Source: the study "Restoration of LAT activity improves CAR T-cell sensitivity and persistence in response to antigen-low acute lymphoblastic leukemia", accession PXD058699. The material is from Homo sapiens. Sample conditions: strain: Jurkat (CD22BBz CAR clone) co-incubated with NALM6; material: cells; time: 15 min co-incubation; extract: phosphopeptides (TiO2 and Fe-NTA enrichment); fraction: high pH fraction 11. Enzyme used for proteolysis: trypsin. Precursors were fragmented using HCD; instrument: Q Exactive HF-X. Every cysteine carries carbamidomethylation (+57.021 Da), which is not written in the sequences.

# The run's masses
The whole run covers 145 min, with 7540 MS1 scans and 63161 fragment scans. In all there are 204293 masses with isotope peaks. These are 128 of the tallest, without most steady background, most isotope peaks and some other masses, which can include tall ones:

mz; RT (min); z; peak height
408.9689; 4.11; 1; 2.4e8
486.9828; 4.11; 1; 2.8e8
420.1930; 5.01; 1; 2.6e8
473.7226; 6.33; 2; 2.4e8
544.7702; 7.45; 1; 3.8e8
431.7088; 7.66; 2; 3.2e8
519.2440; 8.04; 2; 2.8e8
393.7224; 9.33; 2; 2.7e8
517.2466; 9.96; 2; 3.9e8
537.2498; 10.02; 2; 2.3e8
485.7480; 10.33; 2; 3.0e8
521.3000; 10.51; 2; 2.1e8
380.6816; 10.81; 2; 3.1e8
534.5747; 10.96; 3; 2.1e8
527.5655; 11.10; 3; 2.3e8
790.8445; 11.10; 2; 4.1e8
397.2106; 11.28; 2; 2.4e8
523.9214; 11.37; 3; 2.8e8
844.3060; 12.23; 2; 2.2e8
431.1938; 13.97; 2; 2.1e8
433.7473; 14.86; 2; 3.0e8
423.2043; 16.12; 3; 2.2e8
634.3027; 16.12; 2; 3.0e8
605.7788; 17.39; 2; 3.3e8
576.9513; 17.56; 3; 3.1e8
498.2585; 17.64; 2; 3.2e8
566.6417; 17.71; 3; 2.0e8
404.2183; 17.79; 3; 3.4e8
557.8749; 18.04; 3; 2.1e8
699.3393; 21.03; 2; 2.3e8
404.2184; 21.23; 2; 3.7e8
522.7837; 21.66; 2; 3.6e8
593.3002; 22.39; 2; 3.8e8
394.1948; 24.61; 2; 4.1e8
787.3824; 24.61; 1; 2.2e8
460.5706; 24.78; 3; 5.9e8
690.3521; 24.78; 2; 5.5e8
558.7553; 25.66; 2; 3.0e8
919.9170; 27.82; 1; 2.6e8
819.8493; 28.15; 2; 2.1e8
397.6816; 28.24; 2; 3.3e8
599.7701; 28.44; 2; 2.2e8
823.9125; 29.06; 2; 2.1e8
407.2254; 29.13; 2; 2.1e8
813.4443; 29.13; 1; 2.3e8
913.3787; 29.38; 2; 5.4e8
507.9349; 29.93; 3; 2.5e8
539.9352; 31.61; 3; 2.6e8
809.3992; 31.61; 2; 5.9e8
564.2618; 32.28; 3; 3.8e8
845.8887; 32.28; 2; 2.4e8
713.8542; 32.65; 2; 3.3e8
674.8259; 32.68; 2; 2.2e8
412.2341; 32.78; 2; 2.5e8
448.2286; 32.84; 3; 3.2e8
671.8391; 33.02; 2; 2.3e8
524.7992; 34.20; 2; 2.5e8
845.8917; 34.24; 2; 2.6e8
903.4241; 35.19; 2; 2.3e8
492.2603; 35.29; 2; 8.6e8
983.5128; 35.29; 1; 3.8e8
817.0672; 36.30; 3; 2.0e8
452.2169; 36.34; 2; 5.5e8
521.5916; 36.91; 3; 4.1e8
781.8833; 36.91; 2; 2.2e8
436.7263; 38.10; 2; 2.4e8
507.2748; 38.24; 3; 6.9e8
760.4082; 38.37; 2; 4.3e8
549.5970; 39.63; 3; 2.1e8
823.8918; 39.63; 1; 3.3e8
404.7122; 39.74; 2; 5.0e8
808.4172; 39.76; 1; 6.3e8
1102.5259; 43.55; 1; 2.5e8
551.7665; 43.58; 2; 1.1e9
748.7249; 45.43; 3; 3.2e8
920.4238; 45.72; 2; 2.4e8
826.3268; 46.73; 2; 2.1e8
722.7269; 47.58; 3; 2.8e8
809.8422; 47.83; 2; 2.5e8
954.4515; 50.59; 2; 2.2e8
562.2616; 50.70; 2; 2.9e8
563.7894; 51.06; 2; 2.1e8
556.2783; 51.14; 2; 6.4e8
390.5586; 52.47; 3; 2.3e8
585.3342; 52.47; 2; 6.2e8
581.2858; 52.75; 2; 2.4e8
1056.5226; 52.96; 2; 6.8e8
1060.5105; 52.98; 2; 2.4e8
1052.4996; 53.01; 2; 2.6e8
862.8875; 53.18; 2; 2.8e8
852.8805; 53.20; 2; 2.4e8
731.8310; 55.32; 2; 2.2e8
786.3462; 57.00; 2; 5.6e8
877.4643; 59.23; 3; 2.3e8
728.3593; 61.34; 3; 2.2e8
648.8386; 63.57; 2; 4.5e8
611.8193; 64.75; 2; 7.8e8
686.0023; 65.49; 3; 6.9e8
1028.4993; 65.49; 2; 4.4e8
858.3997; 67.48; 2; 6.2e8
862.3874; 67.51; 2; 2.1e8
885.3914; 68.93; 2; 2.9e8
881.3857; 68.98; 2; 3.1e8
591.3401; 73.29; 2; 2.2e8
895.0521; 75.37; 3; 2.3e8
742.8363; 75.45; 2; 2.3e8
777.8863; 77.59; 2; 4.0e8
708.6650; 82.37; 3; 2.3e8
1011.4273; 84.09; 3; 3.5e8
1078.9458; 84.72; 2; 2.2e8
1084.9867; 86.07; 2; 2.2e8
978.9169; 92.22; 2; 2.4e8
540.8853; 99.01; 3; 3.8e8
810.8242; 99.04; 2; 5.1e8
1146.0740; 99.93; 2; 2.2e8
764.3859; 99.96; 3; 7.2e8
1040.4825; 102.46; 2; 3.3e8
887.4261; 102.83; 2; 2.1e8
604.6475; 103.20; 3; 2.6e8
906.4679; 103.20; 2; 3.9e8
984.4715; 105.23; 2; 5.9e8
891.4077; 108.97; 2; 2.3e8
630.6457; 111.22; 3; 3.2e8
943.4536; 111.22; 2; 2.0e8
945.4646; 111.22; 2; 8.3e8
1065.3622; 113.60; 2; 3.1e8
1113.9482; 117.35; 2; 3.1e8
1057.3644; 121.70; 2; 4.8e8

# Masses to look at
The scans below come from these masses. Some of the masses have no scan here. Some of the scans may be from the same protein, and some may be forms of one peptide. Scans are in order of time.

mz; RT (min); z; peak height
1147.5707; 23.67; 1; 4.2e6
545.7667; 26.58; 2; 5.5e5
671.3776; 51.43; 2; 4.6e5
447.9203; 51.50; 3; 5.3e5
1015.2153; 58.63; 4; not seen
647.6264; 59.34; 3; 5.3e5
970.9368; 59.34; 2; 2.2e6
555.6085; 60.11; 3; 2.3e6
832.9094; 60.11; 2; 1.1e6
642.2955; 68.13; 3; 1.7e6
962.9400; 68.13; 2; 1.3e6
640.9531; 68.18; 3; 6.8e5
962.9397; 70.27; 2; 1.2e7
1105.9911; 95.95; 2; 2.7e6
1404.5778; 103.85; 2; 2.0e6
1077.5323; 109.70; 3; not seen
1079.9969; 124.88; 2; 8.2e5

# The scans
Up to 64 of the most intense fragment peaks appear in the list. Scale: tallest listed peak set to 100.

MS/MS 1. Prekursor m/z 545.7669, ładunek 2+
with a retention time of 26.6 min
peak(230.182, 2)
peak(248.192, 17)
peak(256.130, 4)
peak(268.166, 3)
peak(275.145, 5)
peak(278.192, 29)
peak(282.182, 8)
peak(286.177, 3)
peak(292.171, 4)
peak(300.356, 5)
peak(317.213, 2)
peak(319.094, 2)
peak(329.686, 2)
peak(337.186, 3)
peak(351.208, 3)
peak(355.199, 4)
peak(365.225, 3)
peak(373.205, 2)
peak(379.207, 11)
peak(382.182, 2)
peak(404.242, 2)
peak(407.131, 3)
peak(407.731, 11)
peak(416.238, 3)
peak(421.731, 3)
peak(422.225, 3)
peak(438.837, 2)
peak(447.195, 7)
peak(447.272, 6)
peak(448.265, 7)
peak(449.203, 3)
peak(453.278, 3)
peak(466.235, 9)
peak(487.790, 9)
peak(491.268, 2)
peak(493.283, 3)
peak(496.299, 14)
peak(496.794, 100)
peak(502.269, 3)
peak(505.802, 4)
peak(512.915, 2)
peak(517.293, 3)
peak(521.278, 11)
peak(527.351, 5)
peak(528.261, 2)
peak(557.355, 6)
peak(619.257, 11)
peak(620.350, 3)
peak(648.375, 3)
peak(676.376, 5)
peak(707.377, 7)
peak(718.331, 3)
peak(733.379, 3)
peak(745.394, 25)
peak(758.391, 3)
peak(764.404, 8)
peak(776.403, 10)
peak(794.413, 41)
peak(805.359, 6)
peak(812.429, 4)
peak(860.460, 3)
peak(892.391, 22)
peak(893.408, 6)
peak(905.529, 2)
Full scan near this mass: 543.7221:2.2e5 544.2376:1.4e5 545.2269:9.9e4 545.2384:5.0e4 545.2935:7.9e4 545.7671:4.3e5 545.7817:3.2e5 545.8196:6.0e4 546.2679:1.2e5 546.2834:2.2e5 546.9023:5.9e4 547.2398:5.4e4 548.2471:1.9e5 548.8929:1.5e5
Candidate peptides:
- VVSSVS[+79.9663]SSPR[+6.0201] | 0.55
- VVSSVSS[+79.9663]SPR[+6.0201] | 0.25
- VVSSVSSS[+79.9663]PR[+6.0201] | 0.15
Positional isomers that this scan does not fully resolve.
From: Lysine-specific demethylase 5A (KDM5A, P29375)
Fragment assignments (best match): 268.166: b3-H2O | 278.192: y2 | 286.177: b3 | 355.199: b4-H2O | 365.225: y3 | 373.205: b4 | 521.278: y5-H3PO4 | 619.257: y5 | 620.350: y6-H3PO4 | 707.377: y7-H3PO4 | 718.331: y6 | 794.413: y8-H3PO4 | 805.359: y7 | 892.391: y8

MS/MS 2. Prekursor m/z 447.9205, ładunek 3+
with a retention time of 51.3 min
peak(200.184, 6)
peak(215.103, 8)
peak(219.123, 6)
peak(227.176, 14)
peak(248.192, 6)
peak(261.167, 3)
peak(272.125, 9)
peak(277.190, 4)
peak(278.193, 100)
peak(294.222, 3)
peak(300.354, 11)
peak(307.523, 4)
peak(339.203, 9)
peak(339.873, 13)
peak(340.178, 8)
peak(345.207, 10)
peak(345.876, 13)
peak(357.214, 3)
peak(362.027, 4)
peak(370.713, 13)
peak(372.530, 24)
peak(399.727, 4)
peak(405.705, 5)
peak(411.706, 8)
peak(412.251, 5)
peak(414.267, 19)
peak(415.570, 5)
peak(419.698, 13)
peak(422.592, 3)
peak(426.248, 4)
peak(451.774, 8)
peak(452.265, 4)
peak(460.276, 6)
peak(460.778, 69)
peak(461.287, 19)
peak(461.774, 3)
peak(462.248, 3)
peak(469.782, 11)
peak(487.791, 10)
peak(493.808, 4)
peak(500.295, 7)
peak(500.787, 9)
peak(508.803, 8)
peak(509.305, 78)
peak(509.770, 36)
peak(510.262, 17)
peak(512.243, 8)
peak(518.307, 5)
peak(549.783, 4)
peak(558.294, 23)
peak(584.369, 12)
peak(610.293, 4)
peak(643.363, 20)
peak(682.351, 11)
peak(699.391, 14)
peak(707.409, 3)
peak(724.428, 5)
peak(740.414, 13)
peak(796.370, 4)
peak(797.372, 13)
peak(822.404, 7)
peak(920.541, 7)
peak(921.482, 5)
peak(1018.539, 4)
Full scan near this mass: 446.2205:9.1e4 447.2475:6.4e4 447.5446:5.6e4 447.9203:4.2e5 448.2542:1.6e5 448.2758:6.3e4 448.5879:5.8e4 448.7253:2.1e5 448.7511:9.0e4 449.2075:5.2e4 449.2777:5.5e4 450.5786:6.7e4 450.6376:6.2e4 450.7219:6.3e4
Candidate peptides:
- LLPPVGTGR[+6.0201]S[+79.9663]PR[+6.0201] | 0.80
- LLPPVGT[+79.9663]GR[+6.0201]SPR[+6.0201] | 0.10
Positional isomers that this scan does not fully resolve.
From: Uridine-cytidine kinase-like 1 (UCKL1, Q9NWZ5)
Fragment assignments (best match): 227.176: b2 | 261.167: y2-NH3 | 278.193: y2 | 340.178: y9^3 | 372.530: y10^3 | 411.706: y7^2 | 412.251: y8-H3PO4^2 | 460.778: y9-H3PO4^2 | 509.305: y10-H3PO4^2 | 509.770: y9^2 | 549.783: y10-NH3^2 | 558.294: y10^2 | 724.428: y7-H3PO4 | 822.404: y7 | 920.541: y9-H3PO4 | 921.482: y8 | 1018.539: y9

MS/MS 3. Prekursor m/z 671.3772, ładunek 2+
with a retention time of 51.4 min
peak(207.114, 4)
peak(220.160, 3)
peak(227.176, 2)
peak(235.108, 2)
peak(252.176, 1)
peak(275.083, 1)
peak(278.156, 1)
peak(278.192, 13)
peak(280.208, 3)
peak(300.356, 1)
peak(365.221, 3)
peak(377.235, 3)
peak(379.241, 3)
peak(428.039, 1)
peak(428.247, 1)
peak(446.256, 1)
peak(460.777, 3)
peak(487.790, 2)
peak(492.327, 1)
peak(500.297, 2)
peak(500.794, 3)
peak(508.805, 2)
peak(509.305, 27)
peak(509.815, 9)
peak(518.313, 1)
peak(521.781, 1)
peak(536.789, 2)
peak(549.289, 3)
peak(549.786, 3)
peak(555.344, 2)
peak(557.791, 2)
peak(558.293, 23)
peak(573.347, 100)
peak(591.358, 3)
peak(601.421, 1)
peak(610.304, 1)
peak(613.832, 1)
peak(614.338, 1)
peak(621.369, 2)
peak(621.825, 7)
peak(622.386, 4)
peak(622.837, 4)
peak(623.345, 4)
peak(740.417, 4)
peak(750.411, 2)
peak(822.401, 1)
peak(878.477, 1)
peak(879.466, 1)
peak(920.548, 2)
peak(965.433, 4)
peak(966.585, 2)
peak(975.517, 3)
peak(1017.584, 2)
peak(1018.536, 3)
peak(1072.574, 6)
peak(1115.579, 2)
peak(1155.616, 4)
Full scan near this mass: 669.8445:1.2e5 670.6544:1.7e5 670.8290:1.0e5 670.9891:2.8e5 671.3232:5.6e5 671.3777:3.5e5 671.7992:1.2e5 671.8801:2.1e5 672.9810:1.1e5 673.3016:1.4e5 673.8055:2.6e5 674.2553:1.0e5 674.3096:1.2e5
Candidate peptides:
- LLPPVGTGR[+6.0201]S[+79.9663]PR[+6.0201] | 0.60
- LLPPVGT[+79.9663]GR[+6.0201]SPR[+6.0201] | 0.15
- anything else | 0.25
Positional isomers that this scan does not fully resolve.
From: Uridine-cytidine kinase-like 1 (UCKL1, Q9NWZ5), if the peptide is right
Fragment assignments (best match): 227.176: b2 | 278.192: y2 | 460.777: y9-H3PO4^2 | 509.305: y10-H3PO4^2 | 549.289: y10-H2O^2 | 549.786: y10-H2O^2 M+1 | 558.293: y10^2 | 622.386: p-H3PO4^2 | 822.401: y7 | 920.548: y9-H3PO4 | 966.585: b10-H3PO4 | 1115.579: y10

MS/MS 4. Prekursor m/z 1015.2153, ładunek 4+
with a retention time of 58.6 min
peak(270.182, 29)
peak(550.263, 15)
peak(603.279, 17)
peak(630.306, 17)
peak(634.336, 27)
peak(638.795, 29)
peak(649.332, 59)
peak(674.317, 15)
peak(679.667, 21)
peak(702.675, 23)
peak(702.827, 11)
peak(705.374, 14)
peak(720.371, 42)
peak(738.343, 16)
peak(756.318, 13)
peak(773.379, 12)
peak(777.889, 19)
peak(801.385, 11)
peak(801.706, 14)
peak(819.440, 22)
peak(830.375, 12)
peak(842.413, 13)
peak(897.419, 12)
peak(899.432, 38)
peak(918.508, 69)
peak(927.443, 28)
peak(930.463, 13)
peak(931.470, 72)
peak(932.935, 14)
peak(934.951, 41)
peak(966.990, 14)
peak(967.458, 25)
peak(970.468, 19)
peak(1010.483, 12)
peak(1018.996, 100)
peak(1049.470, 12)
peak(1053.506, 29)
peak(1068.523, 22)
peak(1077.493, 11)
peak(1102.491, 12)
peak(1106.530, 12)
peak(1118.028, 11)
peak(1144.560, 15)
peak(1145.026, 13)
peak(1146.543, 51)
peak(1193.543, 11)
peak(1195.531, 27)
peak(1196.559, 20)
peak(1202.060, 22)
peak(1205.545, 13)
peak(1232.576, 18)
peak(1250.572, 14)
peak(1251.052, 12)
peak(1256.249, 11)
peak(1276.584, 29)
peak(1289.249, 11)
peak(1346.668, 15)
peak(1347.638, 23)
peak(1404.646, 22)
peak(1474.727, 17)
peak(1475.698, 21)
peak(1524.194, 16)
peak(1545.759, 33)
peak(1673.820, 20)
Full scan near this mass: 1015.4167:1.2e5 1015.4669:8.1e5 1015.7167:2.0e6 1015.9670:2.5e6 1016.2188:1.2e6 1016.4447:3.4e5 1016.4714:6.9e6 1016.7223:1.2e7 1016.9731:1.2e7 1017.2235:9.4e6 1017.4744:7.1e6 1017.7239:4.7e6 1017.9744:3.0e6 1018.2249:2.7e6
Candidate peptides:
- VLDIPSKYDWSGAEESDDENAVCAAQNCQRPCKDK via the M+2 peak | 0.50
- anything else | 0.50
From: Lysine-specific demethylase 5A (KDM5A, P29375), if the peptide is right
Fragment assignments: 550.263: y4 | 603.279: y9^2 | 702.827: y11^2 | 738.343: y12^2 | 931.470: y7 | 1205.545: y9 | 1404.646: y11

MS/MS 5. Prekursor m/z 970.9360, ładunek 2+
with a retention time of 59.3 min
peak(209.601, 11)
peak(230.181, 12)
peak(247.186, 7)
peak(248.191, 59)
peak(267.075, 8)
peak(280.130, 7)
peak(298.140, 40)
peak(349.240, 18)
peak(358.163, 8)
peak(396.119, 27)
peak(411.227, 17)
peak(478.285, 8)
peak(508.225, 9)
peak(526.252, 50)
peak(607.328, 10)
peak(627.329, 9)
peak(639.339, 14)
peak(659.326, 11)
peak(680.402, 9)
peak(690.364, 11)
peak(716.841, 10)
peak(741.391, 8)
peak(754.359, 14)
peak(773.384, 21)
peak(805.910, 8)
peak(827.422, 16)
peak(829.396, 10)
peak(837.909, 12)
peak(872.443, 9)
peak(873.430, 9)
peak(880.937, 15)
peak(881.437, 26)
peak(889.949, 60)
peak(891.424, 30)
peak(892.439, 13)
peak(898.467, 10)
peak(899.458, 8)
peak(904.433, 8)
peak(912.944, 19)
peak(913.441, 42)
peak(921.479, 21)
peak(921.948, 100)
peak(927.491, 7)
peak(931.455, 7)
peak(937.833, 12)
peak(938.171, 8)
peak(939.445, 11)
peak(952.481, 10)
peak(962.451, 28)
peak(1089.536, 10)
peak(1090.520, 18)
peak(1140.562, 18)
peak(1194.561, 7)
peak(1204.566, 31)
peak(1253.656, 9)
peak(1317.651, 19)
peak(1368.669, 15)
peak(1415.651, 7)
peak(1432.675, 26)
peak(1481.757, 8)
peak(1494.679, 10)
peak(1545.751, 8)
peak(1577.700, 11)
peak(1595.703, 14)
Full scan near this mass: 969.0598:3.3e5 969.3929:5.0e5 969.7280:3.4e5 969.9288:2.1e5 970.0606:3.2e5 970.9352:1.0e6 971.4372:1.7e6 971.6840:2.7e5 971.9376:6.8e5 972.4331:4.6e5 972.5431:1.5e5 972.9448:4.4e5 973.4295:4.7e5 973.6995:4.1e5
Candidate peptides:
- S[+79.9663]VELDLNQAHM[+15.9949]EETPK[+4.0251] | 0.99
From: Maternal embryonic leucine zipper kinase (MELK, Q14680)
Fragment assignments: 230.181: y2-H2O | 248.191: y2 | 267.075: b2 | 298.140: b3-H3PO4 | 349.240: y3 | 358.163: int(ELD) | 396.119: b3 | 411.227: b4-H3PO4 | 478.285: y4 | 526.252: b5-H3PO4 | 607.328: y5 | 627.329: y11-CH4SO^2 | 639.339: b6-H3PO4 | 659.326: y11^2 | 690.364: y6-CH4SO | 716.841: y12^2 | 754.359: y6 | 773.384: y13^2 | 805.910: y14-CH4SO^2 | 827.422: y7-CH4SO | 829.396: y14-NH3^2 | 837.909: y14^2 | 881.437: b8-H3PO4 | 891.424: y7 | 898.467: y8-CH4SO | 921.948: p-H3PO4^2 | 952.481: b9-H3PO4 | 962.451: y8 | 1089.536: b10-H3PO4 | 1090.520: y9 | 1140.562: y10-CH4SO | 1204.566: y10 | 1253.656: y11-CH4SO | 1317.651: y11 | 1368.669: y12-CH4SO | 1415.651: y12-NH3 | 1432.675: y12 | 1481.757: y13-CH4SO | 1494.679: b13-H3PO4 | 1545.751: y13 | 1595.703: b14-H3PO4

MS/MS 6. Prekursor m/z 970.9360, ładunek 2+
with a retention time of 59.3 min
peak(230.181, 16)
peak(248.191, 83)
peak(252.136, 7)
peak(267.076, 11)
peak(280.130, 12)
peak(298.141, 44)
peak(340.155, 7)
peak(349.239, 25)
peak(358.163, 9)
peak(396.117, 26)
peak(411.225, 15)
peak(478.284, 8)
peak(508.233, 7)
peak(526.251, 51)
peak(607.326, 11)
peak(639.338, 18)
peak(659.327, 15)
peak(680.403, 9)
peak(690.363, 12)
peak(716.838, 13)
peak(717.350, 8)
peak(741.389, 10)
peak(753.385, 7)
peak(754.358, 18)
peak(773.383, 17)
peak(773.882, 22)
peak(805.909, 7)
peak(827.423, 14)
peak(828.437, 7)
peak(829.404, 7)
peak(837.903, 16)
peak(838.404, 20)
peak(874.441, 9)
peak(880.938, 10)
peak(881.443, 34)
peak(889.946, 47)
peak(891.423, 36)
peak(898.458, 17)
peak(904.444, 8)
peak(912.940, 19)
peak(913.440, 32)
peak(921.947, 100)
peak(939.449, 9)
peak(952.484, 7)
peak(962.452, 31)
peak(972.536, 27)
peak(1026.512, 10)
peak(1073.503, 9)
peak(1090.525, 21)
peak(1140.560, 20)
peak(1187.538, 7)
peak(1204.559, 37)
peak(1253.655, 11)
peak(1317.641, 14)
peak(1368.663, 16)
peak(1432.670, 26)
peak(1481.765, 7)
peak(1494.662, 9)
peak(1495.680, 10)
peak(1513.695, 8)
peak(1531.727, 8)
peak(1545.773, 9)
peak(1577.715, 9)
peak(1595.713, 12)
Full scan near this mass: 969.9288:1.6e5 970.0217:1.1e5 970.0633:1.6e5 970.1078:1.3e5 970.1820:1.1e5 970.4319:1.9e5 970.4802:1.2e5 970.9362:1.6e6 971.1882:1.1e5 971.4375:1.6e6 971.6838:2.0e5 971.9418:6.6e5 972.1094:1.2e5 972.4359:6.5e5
The same precursor as scan 5 and at about the same time. Shared peaks include scan 5's y10, y11, y11^2, y12, y12^2, y13, y13^2 and y14^2.
Candidate peptides:
- S[+79.9663]VELDLNQAHM[+15.9949]EETPK[+4.0251] | 0.99
From: Maternal embryonic leucine zipper kinase (MELK, Q14680)
Fragment assignments: 230.181: y2-H2O | 248.191: y2 | 267.076: b2 | 298.141: b3-H3PO4 | 349.239: y3 | 358.163: int(ELD) | 396.117: b3 | 411.225: b4-H3PO4 | 478.284: y4 | 526.251: b5-H3PO4 | 607.326: y5 | 639.338: b6-H3PO4 | 659.327: y11^2 | 690.363: y6-CH4SO | 716.838: y12^2 | 753.385: b7-H3PO4 | 754.358: y6 | 773.383: y13^2 | 773.882: y13^2 M+1 | 805.909: y14-CH4SO^2 | 827.423: y7-CH4SO | 837.903: y14^2 | 838.404: y14^2 M+1 | 881.443: b8-H3PO4 | 891.423: y7 | 898.458: y8-CH4SO | 921.947: p-H3PO4^2 | 952.484: b9-H3PO4 | 962.452: y8 | 1026.512: y9-CH4SO | 1073.503: y9-NH3 | 1090.525: y9 | 1140.560: y10-CH4SO | 1187.538: y10-NH3 | 1204.559: y10 | 1317.641: y11 | 1432.670: y12 | 1481.765: y13-CH4SO | 1494.662: b13-H3PO4 | 1545.773: y13 | 1595.713: b14-H3PO4

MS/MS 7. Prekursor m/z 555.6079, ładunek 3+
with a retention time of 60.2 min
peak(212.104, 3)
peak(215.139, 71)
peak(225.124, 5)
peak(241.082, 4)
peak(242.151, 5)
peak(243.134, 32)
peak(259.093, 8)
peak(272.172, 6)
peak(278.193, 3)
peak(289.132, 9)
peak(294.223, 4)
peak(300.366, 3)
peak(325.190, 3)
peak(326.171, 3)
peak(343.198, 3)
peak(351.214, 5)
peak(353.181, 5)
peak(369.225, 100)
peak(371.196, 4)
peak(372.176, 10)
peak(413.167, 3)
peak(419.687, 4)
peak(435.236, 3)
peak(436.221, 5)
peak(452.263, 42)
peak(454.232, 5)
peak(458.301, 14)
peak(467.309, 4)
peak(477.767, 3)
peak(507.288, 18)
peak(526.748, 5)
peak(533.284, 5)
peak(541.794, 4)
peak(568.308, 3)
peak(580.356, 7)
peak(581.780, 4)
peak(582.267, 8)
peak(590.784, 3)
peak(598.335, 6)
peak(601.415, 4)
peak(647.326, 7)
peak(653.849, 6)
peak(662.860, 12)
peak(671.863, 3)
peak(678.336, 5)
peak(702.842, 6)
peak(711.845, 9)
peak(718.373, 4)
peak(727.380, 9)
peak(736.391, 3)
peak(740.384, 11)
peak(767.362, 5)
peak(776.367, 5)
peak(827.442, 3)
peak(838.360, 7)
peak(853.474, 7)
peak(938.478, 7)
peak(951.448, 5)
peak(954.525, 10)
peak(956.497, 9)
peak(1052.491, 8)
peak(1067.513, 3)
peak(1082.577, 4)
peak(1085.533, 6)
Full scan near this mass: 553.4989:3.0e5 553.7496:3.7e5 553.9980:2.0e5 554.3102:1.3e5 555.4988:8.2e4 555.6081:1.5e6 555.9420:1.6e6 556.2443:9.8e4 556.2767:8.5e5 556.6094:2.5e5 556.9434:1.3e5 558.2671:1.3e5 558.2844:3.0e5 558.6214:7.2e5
Candidate peptides:
- LEELQTLCKT[+79.9663]PPR | 0.99
From: Centrosomal protein of 152 kDa (CEP152, O94986)
Fragment assignments: 215.139: a2 | 225.124: b2-H2O | 241.082: int(EE-H2O) | 242.151: int(LQ) | 243.134: b2 | 259.093: int(EE) | 272.172: y2 | 289.132: int(CK) | 325.190: int(LQT-H2O) | 343.198: int(LQT) | 351.214: y3-H2O | 353.181: int(ELQ-H2O) | 369.225: y3 | 371.196: int(ELQ) | 372.176: b3 | 419.687: y6^2 | 452.263: y4-H3PO4 | 477.767: y8-H3PO4^2 | 526.748: y8^2 | 541.794: y9-H3PO4^2 | 580.356: y5-H3PO4 | 581.780: y9-H2O^2 | 582.267: y9-NH3^2 | 590.784: y9^2 | 598.335: y10-H3PO4^2 | 647.326: y10^2 | 662.860: y11-H3PO4^2 | 678.336: y5 | 702.842: y11-H2O^2 | 711.845: y11^2 | 727.380: y12-H3PO4^2 | 740.384: y6-H3PO4 | 767.362: y12-H2O^2 | 776.367: y12^2 | 827.442: b7 | 838.360: y6 | 853.474: y7-H3PO4 | 951.448: y7 | 954.525: y8-H3PO4 | 1052.491: y8 | 1082.577: y9-H3PO4

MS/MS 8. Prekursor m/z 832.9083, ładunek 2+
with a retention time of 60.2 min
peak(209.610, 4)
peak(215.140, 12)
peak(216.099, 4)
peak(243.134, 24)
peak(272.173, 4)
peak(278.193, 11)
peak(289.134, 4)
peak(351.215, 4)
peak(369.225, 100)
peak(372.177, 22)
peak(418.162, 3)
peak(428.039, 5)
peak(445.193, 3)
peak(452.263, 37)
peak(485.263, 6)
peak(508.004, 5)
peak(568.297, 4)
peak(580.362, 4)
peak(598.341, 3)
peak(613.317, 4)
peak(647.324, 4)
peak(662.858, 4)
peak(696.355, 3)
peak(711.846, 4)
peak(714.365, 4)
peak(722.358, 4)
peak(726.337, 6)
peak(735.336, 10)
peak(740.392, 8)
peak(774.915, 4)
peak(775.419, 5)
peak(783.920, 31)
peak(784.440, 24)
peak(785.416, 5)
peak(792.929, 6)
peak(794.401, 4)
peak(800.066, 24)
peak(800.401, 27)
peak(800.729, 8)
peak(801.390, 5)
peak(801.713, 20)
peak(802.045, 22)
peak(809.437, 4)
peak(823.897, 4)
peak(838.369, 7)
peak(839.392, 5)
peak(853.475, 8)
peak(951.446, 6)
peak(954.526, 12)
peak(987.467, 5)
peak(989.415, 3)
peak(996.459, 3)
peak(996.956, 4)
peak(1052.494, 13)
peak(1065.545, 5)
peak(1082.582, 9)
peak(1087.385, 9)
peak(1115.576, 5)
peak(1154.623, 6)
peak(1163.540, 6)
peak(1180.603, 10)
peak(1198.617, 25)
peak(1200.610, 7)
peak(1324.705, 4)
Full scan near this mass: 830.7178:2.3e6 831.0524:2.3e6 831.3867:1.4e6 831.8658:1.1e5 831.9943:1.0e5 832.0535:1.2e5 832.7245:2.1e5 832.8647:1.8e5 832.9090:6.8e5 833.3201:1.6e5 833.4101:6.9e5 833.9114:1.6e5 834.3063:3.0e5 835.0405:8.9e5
The same neutral mass as scan 7, in a different charge state and at about the same time. Shared peaks include that scan's b3, y2, y3, y6, y7, y8, y10^2 and y11^2.
Candidate peptides:
- LEELQTLCKT[+79.9663]PPR | 0.99
From: Centrosomal protein of 152 kDa (CEP152, O94986)
Fragment assignments: 215.140: a2 | 243.134: b2 | 272.173: y2 | 289.134: int(CK) | 351.215: y3-H2O | 369.225: y3 | 372.177: b3 | 452.263: y4-H3PO4 | 485.263: b4 | 580.362: y5-H3PO4 | 598.341: y10-H3PO4^2 | 613.317: b5 | 647.324: y10^2 | 662.858: y11-H3PO4^2 | 696.355: b6-H2O | 711.846: y11^2 | 714.365: b6 | 740.392: y6-H3PO4 | 783.920: p-H3PO4^2 | 809.437: b7-H2O | 823.897: p-H2O^2 | 838.369: y6 | 853.475: y7-H3PO4 | 951.446: y7 | 954.526: y8-H3PO4 | 987.467: b8 | 1052.494: y8 | 1082.582: y9-H3PO4 | 1115.576: b9 | 1163.540: y9-NH3 | 1198.617: b10-H3PO4 | 1324.705: y11-H3PO4

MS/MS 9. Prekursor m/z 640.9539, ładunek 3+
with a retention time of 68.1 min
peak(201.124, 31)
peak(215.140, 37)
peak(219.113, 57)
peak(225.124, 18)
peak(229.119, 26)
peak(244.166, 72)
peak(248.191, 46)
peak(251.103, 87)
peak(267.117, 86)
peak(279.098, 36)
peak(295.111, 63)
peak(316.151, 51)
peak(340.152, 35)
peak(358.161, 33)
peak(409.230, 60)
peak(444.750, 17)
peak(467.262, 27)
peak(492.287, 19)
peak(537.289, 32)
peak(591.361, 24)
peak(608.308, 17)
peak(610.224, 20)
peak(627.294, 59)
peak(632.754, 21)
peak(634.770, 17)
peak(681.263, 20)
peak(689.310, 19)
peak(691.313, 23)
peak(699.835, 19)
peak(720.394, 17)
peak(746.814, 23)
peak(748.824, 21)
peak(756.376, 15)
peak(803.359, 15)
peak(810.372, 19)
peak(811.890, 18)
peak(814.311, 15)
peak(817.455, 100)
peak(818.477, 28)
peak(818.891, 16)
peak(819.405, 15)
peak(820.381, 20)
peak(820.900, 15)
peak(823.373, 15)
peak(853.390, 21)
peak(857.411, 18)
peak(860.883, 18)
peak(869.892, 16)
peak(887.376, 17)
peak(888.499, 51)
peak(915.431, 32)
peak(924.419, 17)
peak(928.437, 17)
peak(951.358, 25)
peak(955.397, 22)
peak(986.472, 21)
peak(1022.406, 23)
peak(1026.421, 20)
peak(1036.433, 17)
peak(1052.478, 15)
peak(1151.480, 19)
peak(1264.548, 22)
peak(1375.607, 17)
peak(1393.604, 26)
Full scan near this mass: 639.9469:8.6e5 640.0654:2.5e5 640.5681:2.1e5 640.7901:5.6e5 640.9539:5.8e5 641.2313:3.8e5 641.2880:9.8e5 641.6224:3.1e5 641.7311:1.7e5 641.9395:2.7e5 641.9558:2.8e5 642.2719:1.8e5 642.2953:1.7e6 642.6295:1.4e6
Candidate peptides:
- SVELDLNQAHMEET[+79.9663]PK | 0.99
From: Maternal embryonic leucine zipper kinase (MELK, Q14680)
Fragment assignments: 244.166: y2 | 316.151: b3 | 632.754: y10^2 | 689.310: y11^2 | 746.814: y12^2 | 748.824: b13^2 | 803.359: y13^2 | 814.311: y6 | 818.891: y14-H3PO4^2 | 853.390: y7-H3PO4 | 924.419: y8-H3PO4 | 951.358: y7 | 1022.406: y8 | 1052.478: y9-H3PO4

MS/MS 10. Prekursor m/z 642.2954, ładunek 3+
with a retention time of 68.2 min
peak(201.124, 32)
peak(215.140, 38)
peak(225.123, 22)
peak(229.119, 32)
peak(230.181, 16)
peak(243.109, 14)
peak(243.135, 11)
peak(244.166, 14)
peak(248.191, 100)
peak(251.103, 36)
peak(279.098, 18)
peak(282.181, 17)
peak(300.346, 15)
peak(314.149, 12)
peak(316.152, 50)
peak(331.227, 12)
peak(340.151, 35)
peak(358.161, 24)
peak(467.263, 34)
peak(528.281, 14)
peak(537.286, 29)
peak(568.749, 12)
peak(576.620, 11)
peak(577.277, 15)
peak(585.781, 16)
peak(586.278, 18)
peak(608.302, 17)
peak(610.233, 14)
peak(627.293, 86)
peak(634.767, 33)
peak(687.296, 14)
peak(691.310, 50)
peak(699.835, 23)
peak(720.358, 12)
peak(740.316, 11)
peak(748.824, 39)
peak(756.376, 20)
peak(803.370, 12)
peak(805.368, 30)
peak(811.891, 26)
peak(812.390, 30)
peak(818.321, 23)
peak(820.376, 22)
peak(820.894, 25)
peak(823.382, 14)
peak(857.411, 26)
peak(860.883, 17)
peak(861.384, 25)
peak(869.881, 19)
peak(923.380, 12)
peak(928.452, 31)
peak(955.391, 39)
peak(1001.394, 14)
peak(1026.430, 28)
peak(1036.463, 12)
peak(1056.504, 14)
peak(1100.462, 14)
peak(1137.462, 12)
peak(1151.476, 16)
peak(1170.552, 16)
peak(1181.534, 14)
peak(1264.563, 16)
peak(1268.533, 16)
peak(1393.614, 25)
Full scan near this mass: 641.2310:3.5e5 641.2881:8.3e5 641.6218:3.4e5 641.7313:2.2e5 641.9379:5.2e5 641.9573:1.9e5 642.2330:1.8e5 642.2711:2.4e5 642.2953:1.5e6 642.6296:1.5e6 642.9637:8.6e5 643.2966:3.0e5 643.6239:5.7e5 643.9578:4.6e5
Against scan 9, this peptide measures about 4.02 Da heavier. Recurring here: that scan's b3. Moved by the same mass, divided by the ion's charge: scan 9's y2 to 248.191, y6 to 818.321, y7 to 955.391, y8 to 1026.430, y10^2 to 634.767.
Candidate peptides:
- SVELDLNQAHMEET[+79.9663]PK[+4.0251] | 0.99
From: Maternal embryonic leucine zipper kinase (MELK, Q14680)
Fragment assignments: 201.124: int(VE-CO) | 215.140: int(EL-CO) | 225.123: int(EL-H2O) | 229.119: int(VE) | 230.181: y2-H2O | 243.109: int(NQ) | 243.135: int(EL) | 248.191: y2 | 314.149: int(NQA) | 316.152: b3 | 331.227: y3-H3PO4 | 340.151: int(ELD-H2O) | 358.161: int(ELD) | 568.749: y9-H2O^2 | 585.781: y10-H3PO4^2 | 586.278: y10-H3PO4^2 M+1 | 634.767: y10^2 | 687.296: y5 | 691.310: y11^2 | 699.835: y12-H3PO4^2 | 720.358: y6-H3PO4 | 740.316: b13-NH3^2 | 756.376: y13-H3PO4^2 | 805.368: y13^2 | 818.321: y6 | 820.894: y14-H3PO4^2 | 857.411: y7-H3PO4 | 860.883: y14-H2O^2 | 861.384: y14-NH3^2 | 869.881: y14^2 | 928.452: y8-H3PO4 | 955.391: y7 | 1026.430: y8 | 1056.504: y9-H3PO4 | 1137.462: y9-NH3 | 1170.552: y10-H3PO4 | 1268.533: y10

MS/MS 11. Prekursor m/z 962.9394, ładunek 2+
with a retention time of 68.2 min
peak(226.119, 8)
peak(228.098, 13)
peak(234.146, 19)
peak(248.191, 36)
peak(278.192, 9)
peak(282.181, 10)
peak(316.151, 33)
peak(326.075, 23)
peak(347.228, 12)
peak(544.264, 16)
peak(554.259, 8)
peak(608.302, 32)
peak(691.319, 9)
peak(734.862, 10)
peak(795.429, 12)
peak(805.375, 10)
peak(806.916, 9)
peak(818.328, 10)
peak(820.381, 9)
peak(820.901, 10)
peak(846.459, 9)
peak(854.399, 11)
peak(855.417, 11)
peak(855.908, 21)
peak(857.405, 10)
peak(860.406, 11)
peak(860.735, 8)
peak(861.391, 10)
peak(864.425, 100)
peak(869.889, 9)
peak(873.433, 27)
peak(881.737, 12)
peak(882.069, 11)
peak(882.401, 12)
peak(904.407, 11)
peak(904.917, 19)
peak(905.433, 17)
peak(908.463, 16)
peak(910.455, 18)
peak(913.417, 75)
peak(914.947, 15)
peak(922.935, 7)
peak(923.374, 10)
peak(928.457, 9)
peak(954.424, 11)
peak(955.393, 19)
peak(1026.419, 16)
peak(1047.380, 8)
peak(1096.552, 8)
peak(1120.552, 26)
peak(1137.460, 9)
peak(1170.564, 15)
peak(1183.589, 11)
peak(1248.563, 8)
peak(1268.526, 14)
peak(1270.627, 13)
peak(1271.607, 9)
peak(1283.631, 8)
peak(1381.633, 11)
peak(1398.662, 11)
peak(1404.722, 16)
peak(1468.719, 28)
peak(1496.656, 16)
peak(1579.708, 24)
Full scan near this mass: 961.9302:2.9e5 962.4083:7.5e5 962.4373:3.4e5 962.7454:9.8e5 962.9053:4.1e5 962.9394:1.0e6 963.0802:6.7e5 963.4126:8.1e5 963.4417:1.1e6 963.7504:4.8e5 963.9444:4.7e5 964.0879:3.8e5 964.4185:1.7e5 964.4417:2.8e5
Same neutral mass as scan 10, in a different charge state and at about the same time. Shared peaks include that scan's y2, y6, y7, y8, y10, y11^2, y13^2 and y14^2.
Candidate peptides:
- SVELDLNQAHMEET[+79.9663]PK[+4.0251] | 0.99
From: Maternal embryonic leucine zipper kinase (MELK, Q14680)
Fragment assignments: 248.191: y2 | 316.151: b3 | 544.264: b5 | 691.319: y11^2 | 805.375: y13^2 | 818.328: y6 | 820.901: y14-H3PO4^2 | 857.405: y7-H3PO4 | 869.889: y14^2 | 928.457: y8-H3PO4 | 954.424: p-NH3^2 | 955.393: y7 | 1026.419: y8 | 1137.460: y9-NH3 | 1170.564: y10-H3PO4 | 1268.526: y10 | 1283.631: y11-H3PO4 | 1381.633: y11 | 1398.662: y12-H3PO4 | 1496.656: b13 | 1579.708: b14-H3PO4

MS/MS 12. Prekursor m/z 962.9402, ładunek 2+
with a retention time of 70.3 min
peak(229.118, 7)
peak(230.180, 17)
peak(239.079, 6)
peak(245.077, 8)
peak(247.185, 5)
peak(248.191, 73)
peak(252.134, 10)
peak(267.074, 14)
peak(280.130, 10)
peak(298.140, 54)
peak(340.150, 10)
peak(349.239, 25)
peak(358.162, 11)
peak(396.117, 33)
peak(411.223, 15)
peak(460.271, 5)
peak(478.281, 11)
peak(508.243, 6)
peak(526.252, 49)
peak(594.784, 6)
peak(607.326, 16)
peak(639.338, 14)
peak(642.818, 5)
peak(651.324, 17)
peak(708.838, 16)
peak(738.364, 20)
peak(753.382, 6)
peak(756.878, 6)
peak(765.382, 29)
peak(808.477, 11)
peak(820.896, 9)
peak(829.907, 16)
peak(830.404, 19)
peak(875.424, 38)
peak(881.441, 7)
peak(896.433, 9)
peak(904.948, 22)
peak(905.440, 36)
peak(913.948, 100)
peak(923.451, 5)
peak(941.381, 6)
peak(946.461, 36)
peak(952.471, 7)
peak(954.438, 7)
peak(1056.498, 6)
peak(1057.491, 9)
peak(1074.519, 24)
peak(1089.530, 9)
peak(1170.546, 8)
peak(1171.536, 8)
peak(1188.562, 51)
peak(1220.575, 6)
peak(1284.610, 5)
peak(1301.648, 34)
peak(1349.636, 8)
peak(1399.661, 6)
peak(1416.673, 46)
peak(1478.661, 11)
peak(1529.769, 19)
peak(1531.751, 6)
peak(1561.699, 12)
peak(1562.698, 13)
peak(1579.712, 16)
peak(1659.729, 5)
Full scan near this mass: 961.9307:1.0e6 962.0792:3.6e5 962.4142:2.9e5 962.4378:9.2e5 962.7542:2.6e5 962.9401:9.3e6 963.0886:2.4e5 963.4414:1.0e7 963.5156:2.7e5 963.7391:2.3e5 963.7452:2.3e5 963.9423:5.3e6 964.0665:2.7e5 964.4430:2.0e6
Compared with scan 5, the neutral mass is about 15.99 Da lighter. Recurring here: that scan's b2, b3, y2, y3, y4 and y5. Moved by the same mass: that scan's y6 to 738.364, y7 to 875.424, y8 to 946.461, y9 to 1074.519, y10 to 1188.562.
Candidate peptides:
- S[+79.9663]VELDLNQAHMEETPK[+4.0251] | 0.99
From: Maternal embryonic leucine zipper kinase (MELK, Q14680)
Fragment assignments: 229.118: int(VE) | 230.180: y2-H2O | 239.079: a2 | 248.191: y2 | 267.074: b2 | 298.140: b3-H3PO4 | 340.150: int(ELD-H2O) | 349.239: y3 | 358.162: int(ELD) | 396.117: b3 | 411.223: b4-H3PO4 | 460.271: y4-H2O | 478.281: y4 | 526.252: b5-H3PO4 | 594.784: y10^2 | 607.326: y5 | 639.338: b6-H3PO4 | 642.818: y11-NH3^2 | 651.324: y11^2 | 708.838: y12^2 | 738.364: y6 | 753.382: b7-H3PO4 | 765.382: y13^2 | 820.896: y14-H2O^2 | 829.907: y14^2 | 830.404: y14^2 M+1 | 875.424: y7 | 881.441: b8-H3PO4 | 913.948: p-H3PO4^2 | 946.461: y8 | 952.471: b9-H3PO4 | 1057.491: y9-NH3 | 1074.519: y9 | 1089.530: b10-H3PO4 | 1170.546: y10-H2O | 1171.536: y10-NH3 | 1188.562: y10 | 1220.575: b11-H3PO4 | 1284.610: y11-NH3 | 1301.648: y11 | 1416.673: y12 | 1478.661: b13-H3PO4 | 1529.769: y13 | 1579.712: b14-H3PO4

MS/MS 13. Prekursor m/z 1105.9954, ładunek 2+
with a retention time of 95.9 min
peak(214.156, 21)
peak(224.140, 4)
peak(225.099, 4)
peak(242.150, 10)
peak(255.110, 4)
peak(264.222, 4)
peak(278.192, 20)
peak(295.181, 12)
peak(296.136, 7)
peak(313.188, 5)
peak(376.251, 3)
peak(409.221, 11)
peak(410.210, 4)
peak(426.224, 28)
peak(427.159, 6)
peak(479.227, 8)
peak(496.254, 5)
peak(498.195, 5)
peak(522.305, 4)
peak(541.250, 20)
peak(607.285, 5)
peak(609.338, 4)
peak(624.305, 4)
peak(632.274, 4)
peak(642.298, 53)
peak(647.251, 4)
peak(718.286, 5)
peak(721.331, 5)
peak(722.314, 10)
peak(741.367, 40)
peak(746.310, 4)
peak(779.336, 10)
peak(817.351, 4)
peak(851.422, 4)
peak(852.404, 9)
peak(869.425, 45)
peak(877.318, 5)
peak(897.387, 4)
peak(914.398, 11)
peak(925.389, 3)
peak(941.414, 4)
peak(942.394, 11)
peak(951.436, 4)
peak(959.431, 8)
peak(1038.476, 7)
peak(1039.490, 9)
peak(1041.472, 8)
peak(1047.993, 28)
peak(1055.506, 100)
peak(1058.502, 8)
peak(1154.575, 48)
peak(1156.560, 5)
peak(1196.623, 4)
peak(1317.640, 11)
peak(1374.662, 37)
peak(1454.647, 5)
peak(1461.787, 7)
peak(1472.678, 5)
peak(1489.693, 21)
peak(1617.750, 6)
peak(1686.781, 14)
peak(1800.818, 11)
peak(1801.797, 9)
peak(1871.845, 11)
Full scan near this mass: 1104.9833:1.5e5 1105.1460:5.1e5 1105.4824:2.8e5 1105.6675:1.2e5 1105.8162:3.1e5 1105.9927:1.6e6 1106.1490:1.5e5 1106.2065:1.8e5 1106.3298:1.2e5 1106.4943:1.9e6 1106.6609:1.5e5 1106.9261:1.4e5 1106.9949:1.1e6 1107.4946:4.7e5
Candidate peptides:
- QIANS[+79.9663]QDGYVWQVTDMNR[+6.0201] | 0.90
From: RNA-binding protein RO60 (RO60, P10155)
Fragment assignments: 214.156: a2 | 224.140: b2-H2O | 242.150: b2 | 295.181: y2 | 313.188: b3 | 409.221: b4-H2O | 426.224: y3 | 496.254: b5-H3PO4 | 541.250: y4 | 642.298: y5 | 741.367: y6 | 851.422: y7-H2O | 852.404: y7-NH3 | 869.425: y7 | 877.318: b8-NH3 | 959.431: b9-H3PO4 | 1038.476: y8-NH3 | 1055.506: y8 | 1058.502: b10-H3PO4 | 1154.575: y9 | 1317.640: y10 | 1374.662: y11 | 1489.693: y12 | 1617.750: y13 | 1686.781: y14-H3PO4 | 1800.818: y15-H3PO4 | 1871.845: y16-H3PO4

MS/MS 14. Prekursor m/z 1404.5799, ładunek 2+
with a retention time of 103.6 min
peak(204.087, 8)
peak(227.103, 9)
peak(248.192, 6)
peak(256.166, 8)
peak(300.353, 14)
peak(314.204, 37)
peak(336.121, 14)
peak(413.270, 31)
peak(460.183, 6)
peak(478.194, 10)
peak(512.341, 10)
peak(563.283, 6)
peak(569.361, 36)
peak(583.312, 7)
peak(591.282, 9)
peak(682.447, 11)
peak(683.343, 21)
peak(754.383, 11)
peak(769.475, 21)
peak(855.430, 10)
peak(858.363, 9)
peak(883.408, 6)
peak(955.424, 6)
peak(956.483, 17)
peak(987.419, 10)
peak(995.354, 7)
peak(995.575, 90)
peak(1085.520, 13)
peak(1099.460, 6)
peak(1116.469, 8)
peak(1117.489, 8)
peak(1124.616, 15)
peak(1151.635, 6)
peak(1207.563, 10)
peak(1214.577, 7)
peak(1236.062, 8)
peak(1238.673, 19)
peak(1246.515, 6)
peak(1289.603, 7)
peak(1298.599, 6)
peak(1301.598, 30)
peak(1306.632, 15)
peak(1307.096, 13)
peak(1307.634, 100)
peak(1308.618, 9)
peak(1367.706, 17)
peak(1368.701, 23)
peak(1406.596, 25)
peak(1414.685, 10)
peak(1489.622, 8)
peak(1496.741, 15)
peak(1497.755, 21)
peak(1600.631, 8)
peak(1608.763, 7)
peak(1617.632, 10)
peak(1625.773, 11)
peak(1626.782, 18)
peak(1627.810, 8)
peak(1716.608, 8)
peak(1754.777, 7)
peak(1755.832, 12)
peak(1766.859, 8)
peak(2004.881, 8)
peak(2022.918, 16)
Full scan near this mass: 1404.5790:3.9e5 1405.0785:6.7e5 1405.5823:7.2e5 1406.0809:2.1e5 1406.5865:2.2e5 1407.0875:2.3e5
Candidate peptides:
- AAYGDLS[+79.9663]S[+79.9663]EEEEENEPESLGVVYK[+4.0251] | 0.99
From: E3 ubiquitin-protein ligase RNF113A (RNF113A, O15541)
Fragment assignments: 256.166: int(GVV) | 314.204: y2 | 336.121: int(YGD) | 413.270: y3 | 460.183: b5-H2O | 478.194: b5 | 512.341: y4 | 563.283: a6 | 569.361: y5 | 583.312: int(PESLGV) | 591.282: b6 | 682.447: y6 | 769.475: y7 | 995.575: y9 | 1124.616: y10 | 1238.673: y11 | 1367.706: y12 | 1368.701: y12 M+1 | 1496.741: y13 | 1497.755: y13 M+1 | 1608.763: y14-NH3 | 1625.773: y14 | 1626.782: y14 M+1

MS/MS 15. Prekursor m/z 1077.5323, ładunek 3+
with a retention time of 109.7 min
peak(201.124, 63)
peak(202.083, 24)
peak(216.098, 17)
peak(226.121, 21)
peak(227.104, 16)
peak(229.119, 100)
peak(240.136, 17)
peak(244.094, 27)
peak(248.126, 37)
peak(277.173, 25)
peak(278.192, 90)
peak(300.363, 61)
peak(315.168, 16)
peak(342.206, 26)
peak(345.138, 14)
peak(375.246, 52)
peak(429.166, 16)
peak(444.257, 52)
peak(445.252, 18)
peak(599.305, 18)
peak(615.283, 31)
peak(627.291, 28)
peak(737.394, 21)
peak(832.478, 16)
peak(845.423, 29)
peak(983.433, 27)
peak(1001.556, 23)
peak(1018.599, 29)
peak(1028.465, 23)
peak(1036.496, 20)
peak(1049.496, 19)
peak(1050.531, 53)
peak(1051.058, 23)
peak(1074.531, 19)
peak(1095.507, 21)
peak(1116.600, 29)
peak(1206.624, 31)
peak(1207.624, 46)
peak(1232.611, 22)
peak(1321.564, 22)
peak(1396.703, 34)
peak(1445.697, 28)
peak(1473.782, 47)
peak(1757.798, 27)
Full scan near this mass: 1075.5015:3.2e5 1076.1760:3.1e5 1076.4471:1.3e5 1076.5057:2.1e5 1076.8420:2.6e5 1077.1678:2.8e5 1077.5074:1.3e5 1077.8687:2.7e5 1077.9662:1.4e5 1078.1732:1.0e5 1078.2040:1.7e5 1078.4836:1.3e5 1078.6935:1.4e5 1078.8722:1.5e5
Candidate peptides:
- DLLSDNGSESLPHSAAYPFLGTLGNK[+4.0251]PS[+79.9663]PR[+6.0201] | 0.60
- anything else | 0.40
From: Centrosomal protein of 152 kDa (CEP152, O94986), if the peptide is right
Fragment assignments: 201.124: a2 | 229.119: b2 | 278.192: y2 | 342.206: b3 | 627.291: int(PHSAAY) | 737.394: y13^2 | 845.423: y7 | 1001.556: y19-H3PO4^2 | 1018.599: y10-H3PO4 | 1049.496: b20-NH3^2 | 1050.531: y19^2 | 1116.600: y10 | 1206.624: y22-NH3^2 | 1473.782: y13 | 1757.798: b17

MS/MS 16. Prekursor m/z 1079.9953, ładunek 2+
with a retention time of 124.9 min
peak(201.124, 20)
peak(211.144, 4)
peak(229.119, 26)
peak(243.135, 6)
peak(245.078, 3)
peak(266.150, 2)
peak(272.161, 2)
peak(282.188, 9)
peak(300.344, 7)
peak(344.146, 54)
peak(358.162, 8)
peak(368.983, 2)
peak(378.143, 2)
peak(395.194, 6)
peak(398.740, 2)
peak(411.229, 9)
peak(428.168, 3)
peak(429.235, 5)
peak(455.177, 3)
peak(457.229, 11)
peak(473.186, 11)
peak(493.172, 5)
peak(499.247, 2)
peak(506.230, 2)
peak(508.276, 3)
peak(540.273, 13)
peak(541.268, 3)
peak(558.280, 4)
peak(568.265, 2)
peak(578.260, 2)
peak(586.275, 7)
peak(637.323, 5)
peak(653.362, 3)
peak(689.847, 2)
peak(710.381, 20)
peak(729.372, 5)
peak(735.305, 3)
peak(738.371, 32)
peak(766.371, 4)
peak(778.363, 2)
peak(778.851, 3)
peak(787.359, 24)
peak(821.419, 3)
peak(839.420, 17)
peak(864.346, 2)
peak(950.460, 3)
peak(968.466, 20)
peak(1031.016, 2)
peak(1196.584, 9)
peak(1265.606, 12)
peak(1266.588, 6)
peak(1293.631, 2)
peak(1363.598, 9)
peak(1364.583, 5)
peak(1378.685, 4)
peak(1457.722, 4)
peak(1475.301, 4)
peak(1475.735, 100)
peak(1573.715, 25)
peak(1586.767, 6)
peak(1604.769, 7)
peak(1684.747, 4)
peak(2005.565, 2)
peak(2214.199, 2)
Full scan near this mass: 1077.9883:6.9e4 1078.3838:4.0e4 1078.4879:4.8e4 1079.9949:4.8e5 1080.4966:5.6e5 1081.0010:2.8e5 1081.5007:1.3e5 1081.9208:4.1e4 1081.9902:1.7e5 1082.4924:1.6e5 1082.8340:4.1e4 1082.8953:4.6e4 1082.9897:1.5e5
Candidate peptides:
- DLDLEPLS[+79.9663]DLEEGLEETR[+6.0201] | 0.99
From: Lysine-specific demethylase 5A (KDM5A, P29375)
Fragment assignments: 201.124: a2 | 211.144: int(PL) | 229.119: b2 | 243.135: int(LE) | 282.188: y2 | 344.146: b3 | 358.162: int(DLE) | 378.143: int(PLS[+79.9663]) | 411.229: y3 | 429.235: a4 | 457.229: b4 | 493.172: int(PLS[+79.9663]D) | 540.273: y4 | 558.280: a5 | 568.265: b5-H2O | 586.275: b5 | 653.362: y5 | 689.847: y12-H3PO4^2 | 710.381: y6 | 738.371: y13-H3PO4^2 | 778.363: y13-H2O^2 | 778.851: y13-NH3^2 | 787.359: y13^2 | 821.419: y7-H2O | 839.420: y7 | 950.460: y8-H2O | 968.466: y8 | 1031.016: p-H3PO4^2 | 1196.584: y10 | 1265.606: y11-H3PO4 | 1378.685: y12-H3PO4 | 1475.735: y13-H3PO4 | 1573.715: y13 | 1604.769: y14-H3PO4 | 1684.747: y14-H2O

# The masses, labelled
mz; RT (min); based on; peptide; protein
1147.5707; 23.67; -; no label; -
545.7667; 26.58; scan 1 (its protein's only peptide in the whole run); VVSSVS[+79.9663]SSPR[+6.0201] (site uncertain); KDM5A (rests on one peptide)
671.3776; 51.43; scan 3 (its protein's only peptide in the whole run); LLPPVGTGR[+6.0201]S[+79.9663]PR[+6.0201] (uncertain); UCKL1, if the peptide is right (rests on one peptide)
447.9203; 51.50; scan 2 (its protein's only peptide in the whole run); LLPPVGTGR[+6.0201]S[+79.9663]PR[+6.0201] (site uncertain); UCKL1 (rests on one peptide)
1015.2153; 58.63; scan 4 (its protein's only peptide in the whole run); VLDIPSKYDWSGAEESDDENAVCAAQNCQRPCKDK via the M+2 peak (uncertain); KDM5A, if the peptide is right (rests on one peptide)
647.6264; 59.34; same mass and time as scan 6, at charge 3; S[+79.9663]VELDLNQAHM[+15.9949]EETPK[+4.0251]; MELK
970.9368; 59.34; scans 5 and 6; S[+79.9663]VELDLNQAHM[+15.9949]EETPK[+4.0251]; MELK
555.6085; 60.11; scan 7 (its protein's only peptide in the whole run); LEELQTLCKT[+79.9663]PPR; CEP152 (rests on one peptide)
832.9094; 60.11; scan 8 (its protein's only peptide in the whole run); LEELQTLCKT[+79.9663]PPR; CEP152 (rests on one peptide)
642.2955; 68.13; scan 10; SVELDLNQAHMEET[+79.9663]PK[+4.0251]; MELK
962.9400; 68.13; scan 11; SVELDLNQAHMEET[+79.9663]PK[+4.0251]; MELK
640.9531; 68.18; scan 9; SVELDLNQAHMEET[+79.9663]PK; MELK
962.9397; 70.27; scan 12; S[+79.9663]VELDLNQAHMEETPK[+4.0251]; MELK
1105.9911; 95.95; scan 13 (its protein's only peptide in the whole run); QIANS[+79.9663]QDGYVWQVTDMNR[+6.0201]; RO60 (rests on one peptide)
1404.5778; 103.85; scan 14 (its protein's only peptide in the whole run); AAYGDLS[+79.9663]S[+79.9663]EEEEENEPESLGVVYK[+4.0251]; RNF113A (rests on one peptide)
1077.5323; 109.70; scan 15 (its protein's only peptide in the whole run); DLLSDNGSESLPHSAAYPFLGTLGNK[+4.0251]PS[+79.9663]PR[+6.0201] (uncertain); CEP152, if the peptide is right (rests on one peptide)
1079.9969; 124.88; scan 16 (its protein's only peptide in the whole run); DLDLEPLS[+79.9663]DLEEGLEETR[+6.0201]; KDM5A (rests on one peptide)

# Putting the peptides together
- Scans 1 and 16: 2 peptides of Lysine-specific demethylase 5A (KDM5A, P29375). These scans cover residues 1104-1121 and 1324-1333 of its 1690 residues. Scan 4 may belong here too.